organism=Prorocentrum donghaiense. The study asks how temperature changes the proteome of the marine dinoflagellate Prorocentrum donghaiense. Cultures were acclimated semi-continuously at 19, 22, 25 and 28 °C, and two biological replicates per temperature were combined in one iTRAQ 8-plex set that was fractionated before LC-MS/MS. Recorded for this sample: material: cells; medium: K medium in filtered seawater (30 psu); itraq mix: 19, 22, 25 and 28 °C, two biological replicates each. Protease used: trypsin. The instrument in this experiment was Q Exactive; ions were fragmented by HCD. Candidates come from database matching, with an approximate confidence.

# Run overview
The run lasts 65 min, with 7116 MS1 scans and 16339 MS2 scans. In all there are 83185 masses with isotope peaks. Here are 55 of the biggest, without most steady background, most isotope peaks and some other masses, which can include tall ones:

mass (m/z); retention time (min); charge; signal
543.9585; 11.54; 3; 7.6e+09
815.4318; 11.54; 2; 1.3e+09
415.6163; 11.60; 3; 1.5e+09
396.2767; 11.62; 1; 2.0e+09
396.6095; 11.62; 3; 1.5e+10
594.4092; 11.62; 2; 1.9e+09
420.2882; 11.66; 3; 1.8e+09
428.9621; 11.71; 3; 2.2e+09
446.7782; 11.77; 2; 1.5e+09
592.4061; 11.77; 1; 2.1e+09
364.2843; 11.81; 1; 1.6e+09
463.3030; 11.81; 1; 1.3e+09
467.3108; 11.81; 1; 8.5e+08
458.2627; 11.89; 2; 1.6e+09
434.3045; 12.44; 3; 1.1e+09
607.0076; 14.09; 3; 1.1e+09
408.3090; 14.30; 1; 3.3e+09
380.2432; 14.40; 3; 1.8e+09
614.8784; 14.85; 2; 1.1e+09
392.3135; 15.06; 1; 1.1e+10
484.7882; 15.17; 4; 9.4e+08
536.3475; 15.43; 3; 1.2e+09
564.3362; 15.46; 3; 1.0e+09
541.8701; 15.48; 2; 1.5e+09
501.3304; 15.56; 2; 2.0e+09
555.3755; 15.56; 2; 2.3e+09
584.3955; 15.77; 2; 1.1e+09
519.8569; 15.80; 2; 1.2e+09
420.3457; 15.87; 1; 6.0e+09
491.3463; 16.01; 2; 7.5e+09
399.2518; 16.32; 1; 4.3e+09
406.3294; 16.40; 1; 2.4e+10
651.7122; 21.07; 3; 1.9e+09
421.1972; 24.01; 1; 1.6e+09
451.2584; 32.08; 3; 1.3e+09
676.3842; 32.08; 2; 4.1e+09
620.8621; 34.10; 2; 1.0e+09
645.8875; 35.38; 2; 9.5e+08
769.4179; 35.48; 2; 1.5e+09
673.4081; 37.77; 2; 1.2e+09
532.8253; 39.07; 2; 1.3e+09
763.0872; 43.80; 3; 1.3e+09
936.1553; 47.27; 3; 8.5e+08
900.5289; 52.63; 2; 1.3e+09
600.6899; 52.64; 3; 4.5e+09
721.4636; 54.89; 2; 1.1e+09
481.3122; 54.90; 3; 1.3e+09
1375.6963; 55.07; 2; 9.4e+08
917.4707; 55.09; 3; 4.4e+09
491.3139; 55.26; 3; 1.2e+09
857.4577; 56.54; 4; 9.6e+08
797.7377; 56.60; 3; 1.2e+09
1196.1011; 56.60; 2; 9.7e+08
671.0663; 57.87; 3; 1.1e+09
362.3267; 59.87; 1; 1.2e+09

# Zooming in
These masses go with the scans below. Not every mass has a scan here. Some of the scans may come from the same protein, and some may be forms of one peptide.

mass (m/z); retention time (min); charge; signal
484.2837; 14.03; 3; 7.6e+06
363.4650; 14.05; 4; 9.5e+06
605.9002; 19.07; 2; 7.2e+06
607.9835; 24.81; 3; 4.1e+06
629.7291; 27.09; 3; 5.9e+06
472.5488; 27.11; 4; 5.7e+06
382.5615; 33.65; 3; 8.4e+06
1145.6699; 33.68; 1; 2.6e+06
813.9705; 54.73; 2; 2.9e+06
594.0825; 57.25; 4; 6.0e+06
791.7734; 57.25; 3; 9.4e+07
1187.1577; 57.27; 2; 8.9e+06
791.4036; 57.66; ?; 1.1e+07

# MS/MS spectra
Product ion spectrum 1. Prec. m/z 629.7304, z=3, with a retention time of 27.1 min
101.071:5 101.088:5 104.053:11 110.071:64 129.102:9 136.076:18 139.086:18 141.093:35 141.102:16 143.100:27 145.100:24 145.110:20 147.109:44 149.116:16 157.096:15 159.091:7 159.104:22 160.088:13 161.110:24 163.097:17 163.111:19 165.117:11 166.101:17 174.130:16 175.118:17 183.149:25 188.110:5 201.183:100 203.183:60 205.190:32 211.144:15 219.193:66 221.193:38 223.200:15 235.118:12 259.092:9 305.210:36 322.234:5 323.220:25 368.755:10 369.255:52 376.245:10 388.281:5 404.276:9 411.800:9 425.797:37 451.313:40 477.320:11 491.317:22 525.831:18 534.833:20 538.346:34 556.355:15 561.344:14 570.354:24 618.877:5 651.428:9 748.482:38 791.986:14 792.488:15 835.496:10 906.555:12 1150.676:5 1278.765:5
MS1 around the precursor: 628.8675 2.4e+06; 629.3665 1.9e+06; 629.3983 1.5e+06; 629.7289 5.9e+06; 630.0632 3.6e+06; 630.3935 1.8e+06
Interpretation: [iTRAQ8plex]-K[iTRAQ8plex]LMSAPLSK[iTRAQ8plex] (50%); [iTRAQ8plex]-K[iTRAQ8plex]IMSAPLSK[iTRAQ8plex] (50%)
Mass alone cannot separate the I and L versions.
Matched peaks for the first candidate: M immonium (104.05), whole tag (305.21), b1^2 (369.26), b2^2 (425.80), y1 (451.31), b3^2 (491.32), b4-H2O^2 (525.83), b4^2 (534.83), y2 (538.35), b5-H2O^2 (561.34), b5^2 (570.35), b6^2 (618.88), y3 (651.43), y4 (748.48), y6 (906.56), y8 (1150.68)

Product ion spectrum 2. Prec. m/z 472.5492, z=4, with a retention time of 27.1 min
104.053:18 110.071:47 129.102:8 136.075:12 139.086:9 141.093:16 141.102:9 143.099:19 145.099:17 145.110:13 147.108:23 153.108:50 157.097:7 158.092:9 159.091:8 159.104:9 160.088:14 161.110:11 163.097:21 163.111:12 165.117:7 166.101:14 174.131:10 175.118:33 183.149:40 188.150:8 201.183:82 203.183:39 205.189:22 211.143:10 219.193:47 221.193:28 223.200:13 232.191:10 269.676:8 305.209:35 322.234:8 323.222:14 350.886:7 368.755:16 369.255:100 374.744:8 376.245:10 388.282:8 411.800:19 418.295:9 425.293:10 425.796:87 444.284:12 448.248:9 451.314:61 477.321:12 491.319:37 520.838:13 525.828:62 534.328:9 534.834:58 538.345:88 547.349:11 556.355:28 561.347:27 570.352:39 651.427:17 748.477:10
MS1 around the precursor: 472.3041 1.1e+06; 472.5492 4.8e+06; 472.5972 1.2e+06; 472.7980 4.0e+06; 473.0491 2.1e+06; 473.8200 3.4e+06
Interpretation: [iTRAQ8plex]-K[iTRAQ8plex]LMSAPLSK[iTRAQ8plex] (50%); [iTRAQ8plex]-K[iTRAQ8plex]IMSAPLSK[iTRAQ8plex] (50%)
Mass alone cannot separate the I and L versions.
Matched peaks for the first candidate: M immonium (104.05), int PL-CO (183.15), int PL (211.14), y2^2 (269.68), whole tag (305.21), b1^2 (369.26), y4^2 (374.74), b2^2 (425.80), y1 (451.31), b3^2 (491.32), b4-H2O^2 (525.83), b4^2 (534.83), y2 (538.35), b5-H2O^2 (561.35), b5^2 (570.35), y3 (651.43), y4 (748.48)

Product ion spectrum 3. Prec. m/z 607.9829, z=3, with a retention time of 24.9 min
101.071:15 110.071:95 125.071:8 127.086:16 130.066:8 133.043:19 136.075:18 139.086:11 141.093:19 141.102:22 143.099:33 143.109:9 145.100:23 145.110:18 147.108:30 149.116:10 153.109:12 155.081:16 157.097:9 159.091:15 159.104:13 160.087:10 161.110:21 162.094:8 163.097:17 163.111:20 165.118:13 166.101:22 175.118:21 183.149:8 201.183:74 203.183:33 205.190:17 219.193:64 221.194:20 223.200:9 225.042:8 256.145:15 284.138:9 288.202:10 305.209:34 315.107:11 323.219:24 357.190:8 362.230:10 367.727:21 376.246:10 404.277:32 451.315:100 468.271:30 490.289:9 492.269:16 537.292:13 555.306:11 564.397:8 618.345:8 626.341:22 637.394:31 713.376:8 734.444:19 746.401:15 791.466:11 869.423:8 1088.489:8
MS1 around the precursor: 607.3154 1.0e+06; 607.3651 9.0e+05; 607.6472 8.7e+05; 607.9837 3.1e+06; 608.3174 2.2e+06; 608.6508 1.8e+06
Interpretation: [iTRAQ8plex]-YSAASC[Carbamidomethyl]SGPWK[iTRAQ8plex] (90%)
Matched peaks: C(cam) immonium (133.04), Y immonium (136.08), W immonium (159.09), whole tag (305.21), y3^2 (367.73), y1 (451.32), b1 (468.27), b2-H2O (537.29), b2 (555.31), b3 (626.34), y2 (637.39), y3 (734.44), y4 (791.47), b8 (1088.49)

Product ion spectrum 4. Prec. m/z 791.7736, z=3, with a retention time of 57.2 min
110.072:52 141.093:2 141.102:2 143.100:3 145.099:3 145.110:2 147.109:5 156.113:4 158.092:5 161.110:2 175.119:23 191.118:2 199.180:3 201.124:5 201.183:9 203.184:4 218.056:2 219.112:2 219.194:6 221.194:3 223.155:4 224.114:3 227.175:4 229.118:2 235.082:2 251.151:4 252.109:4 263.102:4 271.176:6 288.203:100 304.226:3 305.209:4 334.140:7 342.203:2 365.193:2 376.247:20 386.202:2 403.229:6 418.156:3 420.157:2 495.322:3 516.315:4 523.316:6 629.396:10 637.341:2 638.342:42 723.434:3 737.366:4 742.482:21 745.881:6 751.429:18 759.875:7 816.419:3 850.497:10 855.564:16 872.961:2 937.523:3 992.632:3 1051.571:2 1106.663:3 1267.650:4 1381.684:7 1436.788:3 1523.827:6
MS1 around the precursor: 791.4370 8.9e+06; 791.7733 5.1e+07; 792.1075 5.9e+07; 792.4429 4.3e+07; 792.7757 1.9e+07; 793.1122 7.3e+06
Interpretation: [iTRAQ8plex]-AFDIVSGGTDNHLLLIDLR (99%)
Matched peaks: H immonium (110.07), y1-NH3 (158.09), y1 (175.12), int LL-CO (199.18), int DI-CO (201.12), int HL-CO (223.16), int NH-CO (224.11), int LL (227.18), int DI (229.12), int HL (251.15), int NH (252.11), int FD (263.10), y2-NH3 (271.18), y2 (288.20), int LID (342.20), int NHL (365.19), b1 (376.25), y3-NH3 (386.20), y3 (403.23), a2 (495.32), y4 (516.32), b2 (523.32), y5 (629.40), b3 (638.34), a4 (723.43), y6 (742.48), b4 (751.43), b12^2 (759.88), b13^2 (816.42), b5 (850.50), y7 (855.56), b14^2 (872.96), b6 (937.52), y8 (992.63), b8 (1051.57), y9 (1106.66), b10 (1267.65), b11 (1381.68), y13 (1436.79), y14 (1523.83)

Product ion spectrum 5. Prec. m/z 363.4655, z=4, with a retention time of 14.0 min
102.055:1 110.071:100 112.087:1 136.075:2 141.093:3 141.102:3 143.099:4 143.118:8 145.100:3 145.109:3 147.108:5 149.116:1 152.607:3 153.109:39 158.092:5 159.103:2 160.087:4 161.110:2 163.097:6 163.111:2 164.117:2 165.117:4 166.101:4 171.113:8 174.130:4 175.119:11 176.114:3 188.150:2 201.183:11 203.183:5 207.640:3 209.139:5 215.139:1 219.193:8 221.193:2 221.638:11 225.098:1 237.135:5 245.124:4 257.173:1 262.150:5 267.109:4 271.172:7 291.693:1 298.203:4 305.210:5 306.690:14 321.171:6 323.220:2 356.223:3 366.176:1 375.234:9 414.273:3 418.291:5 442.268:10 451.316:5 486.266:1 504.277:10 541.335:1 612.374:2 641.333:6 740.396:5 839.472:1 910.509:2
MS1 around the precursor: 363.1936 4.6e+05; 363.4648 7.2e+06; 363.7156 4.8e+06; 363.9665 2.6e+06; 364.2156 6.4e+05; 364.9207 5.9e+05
Interpretation: [iTRAQ8plex]-HVAVVHELSR (99%)
Matched peaks: E immonium (102.06), H immonium (110.07), R-NH3 immonium (112.09), int VA-CO (143.12), y1-NH3 (158.09), int VA (171.11), y1 (175.12), int VH-CO (209.14), b1^2 (221.64), int VH (237.14), y2-NH3 (245.12), y2 (262.15), int HE (267.11), b2^2 (271.17), whole tag (305.21), b3^2 (306.69), y5^2 (321.17), b4^2 (356.22), int VHE (366.18), y3 (375.23), a1 (414.27), b1 (442.27), y4-H2O (486.27), y4 (504.28), b2 (541.34), b3 (612.37), y5 (641.33), y6 (740.40), y7 (839.47), y8 (910.51)

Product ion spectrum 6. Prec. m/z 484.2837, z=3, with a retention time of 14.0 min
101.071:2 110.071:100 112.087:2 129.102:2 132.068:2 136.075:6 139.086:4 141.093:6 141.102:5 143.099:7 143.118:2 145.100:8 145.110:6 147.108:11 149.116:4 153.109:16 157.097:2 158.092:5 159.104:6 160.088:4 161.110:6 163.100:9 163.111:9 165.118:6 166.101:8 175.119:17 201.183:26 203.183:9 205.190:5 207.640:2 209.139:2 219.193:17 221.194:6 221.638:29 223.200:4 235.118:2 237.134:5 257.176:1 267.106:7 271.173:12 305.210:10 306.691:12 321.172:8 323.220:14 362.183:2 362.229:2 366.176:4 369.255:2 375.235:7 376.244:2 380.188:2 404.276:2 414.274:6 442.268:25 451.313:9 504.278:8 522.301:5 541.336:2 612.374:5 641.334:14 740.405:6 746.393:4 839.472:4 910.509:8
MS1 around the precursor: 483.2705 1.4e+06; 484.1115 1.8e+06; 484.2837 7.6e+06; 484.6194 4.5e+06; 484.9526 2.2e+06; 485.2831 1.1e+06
The same neutral mass as scan 5, at another charge and at about the same time. The peaks in common include that scan's y1, y3, y4, y5, y5^2, y6, y7 and y8.
Interpretation: [iTRAQ8plex]-HVAVVHELSR (99%)
Matched peaks: H immonium (110.07), R-NH3 immonium (112.09), y1-NH3 (158.09), y1 (175.12), int VH-CO (209.14), b1^2 (221.64), int VH (237.13), int HE (267.11), b2^2 (271.17), whole tag (305.21), b3^2 (306.69), y5^2 (321.17), int VHE (366.18), y3 (375.24), a1 (414.27), b1 (442.27), y4 (504.28), b2 (541.34), b3 (612.37), y5 (641.33), y6 (740.41), y7 (839.47), y8 (910.51)

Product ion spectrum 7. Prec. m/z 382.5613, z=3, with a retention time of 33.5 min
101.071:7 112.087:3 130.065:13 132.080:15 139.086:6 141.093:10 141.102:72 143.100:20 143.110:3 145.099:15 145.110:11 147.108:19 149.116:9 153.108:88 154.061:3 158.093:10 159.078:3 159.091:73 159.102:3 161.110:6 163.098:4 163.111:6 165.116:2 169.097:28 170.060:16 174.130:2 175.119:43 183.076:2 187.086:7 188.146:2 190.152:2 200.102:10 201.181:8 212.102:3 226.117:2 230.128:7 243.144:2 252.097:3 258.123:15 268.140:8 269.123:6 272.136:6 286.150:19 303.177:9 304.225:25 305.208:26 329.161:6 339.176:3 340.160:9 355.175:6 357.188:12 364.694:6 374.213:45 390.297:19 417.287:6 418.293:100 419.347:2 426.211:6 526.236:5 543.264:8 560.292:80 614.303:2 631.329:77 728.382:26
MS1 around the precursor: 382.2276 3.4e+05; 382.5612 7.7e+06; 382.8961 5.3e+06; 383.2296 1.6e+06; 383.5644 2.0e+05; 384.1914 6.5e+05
Interpretation: [iTRAQ8plex]-LPAWAQR (99%)
Matched peaks: Q immonium (101.07), R-NH3 immonium (112.09), int PA-CO (141.10), y1-NH3 (158.09), W immonium (159.09), int PA (169.10), y1 (175.12), int AQ (200.10), int AW-CO (230.13), int AW (258.12), y4-NH3^2 (272.14), y2-NH3 (286.15), y2 (303.18), int AWA (329.16), int PAW (355.18), y3-NH3 (357.19), y6^2 (364.69), y3 (374.21), a1 (390.30), b1 (418.29), int PAWA (426.21), y4-NH3 (543.26), y4 (560.29), y5-NH3 (614.30), y5 (631.33), y6 (728.38)

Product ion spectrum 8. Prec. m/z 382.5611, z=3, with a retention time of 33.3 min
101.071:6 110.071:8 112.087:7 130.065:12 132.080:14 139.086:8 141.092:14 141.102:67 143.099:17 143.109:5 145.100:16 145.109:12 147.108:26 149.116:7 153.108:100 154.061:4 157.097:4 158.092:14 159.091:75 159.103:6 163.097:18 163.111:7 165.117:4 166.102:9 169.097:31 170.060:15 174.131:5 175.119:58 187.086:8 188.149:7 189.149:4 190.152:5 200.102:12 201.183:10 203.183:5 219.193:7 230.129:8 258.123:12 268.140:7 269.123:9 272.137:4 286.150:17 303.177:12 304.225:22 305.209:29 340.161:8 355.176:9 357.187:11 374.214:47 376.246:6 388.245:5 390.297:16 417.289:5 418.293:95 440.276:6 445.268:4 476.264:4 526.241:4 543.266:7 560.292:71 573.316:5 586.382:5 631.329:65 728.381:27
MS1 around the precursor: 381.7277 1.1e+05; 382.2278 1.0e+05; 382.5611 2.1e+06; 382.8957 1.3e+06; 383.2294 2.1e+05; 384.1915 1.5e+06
Same precursor as scan 7 and at about the same time. Shared peaks include scan 7's b1, y1, y2, y3, y4, y5 and y6.
Interpretation: [iTRAQ8plex]-LPAWAQR (99%)
Matched peaks: Q immonium (101.07), R-NH3 immonium (112.09), int PA-CO (141.10), y1-NH3 (158.09), W immonium (159.09), int PA (169.10), y1 (175.12), int AQ (200.10), int AW-CO (230.13), int AW (258.12), y4-NH3^2 (272.14), y2-NH3 (286.15), y2 (303.18), int PAW (355.18), y3-NH3 (357.19), y3 (374.21), a1 (390.30), b1 (418.29), y4-NH3 (543.27), y4 (560.29), b3 (586.38), y5 (631.33), y6 (728.38)

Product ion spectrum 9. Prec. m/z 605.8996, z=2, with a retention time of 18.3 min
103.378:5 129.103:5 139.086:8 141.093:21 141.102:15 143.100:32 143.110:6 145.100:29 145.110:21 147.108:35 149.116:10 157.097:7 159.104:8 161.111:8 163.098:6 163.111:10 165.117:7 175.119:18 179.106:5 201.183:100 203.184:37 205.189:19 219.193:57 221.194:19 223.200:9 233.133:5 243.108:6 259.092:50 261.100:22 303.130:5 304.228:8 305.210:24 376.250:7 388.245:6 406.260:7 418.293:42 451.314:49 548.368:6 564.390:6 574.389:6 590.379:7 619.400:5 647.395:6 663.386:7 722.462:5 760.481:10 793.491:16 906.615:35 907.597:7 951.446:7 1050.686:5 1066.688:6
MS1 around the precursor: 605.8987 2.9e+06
Interpretation: no reliable match

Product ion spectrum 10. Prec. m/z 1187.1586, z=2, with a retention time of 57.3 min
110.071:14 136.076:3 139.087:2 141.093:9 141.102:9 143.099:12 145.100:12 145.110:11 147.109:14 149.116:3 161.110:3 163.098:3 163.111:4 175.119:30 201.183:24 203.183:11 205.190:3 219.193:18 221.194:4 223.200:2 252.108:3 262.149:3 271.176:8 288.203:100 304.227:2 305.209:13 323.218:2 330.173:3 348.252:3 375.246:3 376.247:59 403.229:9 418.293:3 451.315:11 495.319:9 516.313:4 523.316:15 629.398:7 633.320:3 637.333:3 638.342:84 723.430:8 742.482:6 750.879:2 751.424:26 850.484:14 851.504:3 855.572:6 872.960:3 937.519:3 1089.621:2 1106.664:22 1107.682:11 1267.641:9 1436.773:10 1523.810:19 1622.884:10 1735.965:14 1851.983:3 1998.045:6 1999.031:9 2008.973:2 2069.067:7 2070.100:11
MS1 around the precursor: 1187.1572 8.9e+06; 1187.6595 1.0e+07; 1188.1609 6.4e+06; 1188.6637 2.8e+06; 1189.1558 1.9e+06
The same neutral mass as scan 4, at another charge and at about the same time. Shared peaks include that scan's y3, y4, y5, y6, y7, y9, y13 and y14.
Interpretation: [iTRAQ8plex]-AFDIVSGGTDNHLLLIDLR (99%)
Matched peaks: H immonium (110.07), y1 (175.12), int NH (252.11), y2-NH3 (271.18), y2 (288.20), whole tag (305.21), a1 (348.25), b1 (376.25), y3 (403.23), a2 (495.32), y4 (516.31), b2 (523.32), y5 (629.40), b3 (638.34), a4 (723.43), y6 (742.48), b12-H2O^2 (750.88), b4 (751.42), b5 (850.48), y7 (855.57), b14^2 (872.96), b6 (937.52), y9-NH3 (1089.62), y9 (1106.66), b10 (1267.64), y13 (1436.77), y14 (1523.81), y15 (1622.88), y16 (1735.97), y18 (1998.05), y18+i (1999.03), b17-NH3 (2069.07)

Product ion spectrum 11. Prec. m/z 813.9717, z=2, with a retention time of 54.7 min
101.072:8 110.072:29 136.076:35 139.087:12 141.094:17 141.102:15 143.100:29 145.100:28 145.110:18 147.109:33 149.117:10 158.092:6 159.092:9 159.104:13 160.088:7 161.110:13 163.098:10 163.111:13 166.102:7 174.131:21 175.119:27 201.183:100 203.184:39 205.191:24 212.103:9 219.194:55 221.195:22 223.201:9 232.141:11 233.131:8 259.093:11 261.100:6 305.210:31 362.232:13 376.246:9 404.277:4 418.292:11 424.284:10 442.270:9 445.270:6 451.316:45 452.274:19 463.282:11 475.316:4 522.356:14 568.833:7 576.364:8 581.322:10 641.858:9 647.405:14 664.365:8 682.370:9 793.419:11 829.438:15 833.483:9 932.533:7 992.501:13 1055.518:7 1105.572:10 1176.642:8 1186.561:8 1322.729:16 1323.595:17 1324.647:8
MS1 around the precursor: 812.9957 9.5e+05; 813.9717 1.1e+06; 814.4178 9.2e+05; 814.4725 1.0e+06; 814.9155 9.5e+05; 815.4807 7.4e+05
Interpretation: [iTRAQ8plex]-FETFYLAK[iTRAQ8plex] (99%)
Matched peaks: Y immonium (136.08), whole tag (305.21), a1 (424.28), y1 (451.32), b1 (452.27), y2 (522.36), b2 (581.32), b3-H2O (664.37), b3 (682.37), b4 (829.44), b5 (992.50), b6 (1105.57)

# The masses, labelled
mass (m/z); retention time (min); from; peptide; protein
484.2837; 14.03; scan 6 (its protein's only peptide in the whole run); [iTRAQ8plex]-HVAVVHELSR; Uncharacterized protein (A0ABN9VHN2) (rests on one peptide)
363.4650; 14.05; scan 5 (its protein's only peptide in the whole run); [iTRAQ8plex]-HVAVVHELSR; Uncharacterized protein (A0ABN9VHN2) (rests on one peptide)
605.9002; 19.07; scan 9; unknown; -
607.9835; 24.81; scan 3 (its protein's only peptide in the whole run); [iTRAQ8plex]-YSAASC[Carbamidomethyl]SGPWK[iTRAQ8plex]; CSD domain-containing protein (A0ABN9UXG2) (rests on one peptide)
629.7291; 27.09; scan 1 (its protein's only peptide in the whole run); [iTRAQ8plex]-K[iTRAQ8plex]LMSAPLSK[iTRAQ8plex] (I or L uncertain); KOW domain-containing protein (A0ABN9QAJ1) (rests on one peptide)
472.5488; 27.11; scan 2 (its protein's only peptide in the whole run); [iTRAQ8plex]-K[iTRAQ8plex]LMSAPLSK[iTRAQ8plex] (I or L uncertain); KOW domain-containing protein (A0ABN9QAJ1) (rests on one peptide)
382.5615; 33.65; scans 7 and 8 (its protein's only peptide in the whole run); [iTRAQ8plex]-LPAWAQR; FACT complex subunit (A0ABN9WZM5) (rests on one peptide)
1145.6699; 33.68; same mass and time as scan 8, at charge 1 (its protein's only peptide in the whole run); [iTRAQ8plex]-LPAWAQR; FACT complex subunit (A0ABN9WZM5) (rests on one peptide)
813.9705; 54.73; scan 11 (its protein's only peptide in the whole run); [iTRAQ8plex]-FETFYLAK[iTRAQ8plex]; Cullin family profile domain-containing protein (A0ABN9YIT7) (rests on one peptide)
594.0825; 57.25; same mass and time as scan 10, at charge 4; [iTRAQ8plex]-AFDIVSGGTDNHLLLIDLR; Serine hydroxymethyltransferase (A0ABN9RSZ7)
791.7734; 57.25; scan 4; [iTRAQ8plex]-AFDIVSGGTDNHLLLIDLR; Serine hydroxymethyltransferase (A0ABN9RSZ7)
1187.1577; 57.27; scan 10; [iTRAQ8plex]-AFDIVSGGTDNHLLLIDLR; Serine hydroxymethyltransferase (A0ABN9RSZ7)
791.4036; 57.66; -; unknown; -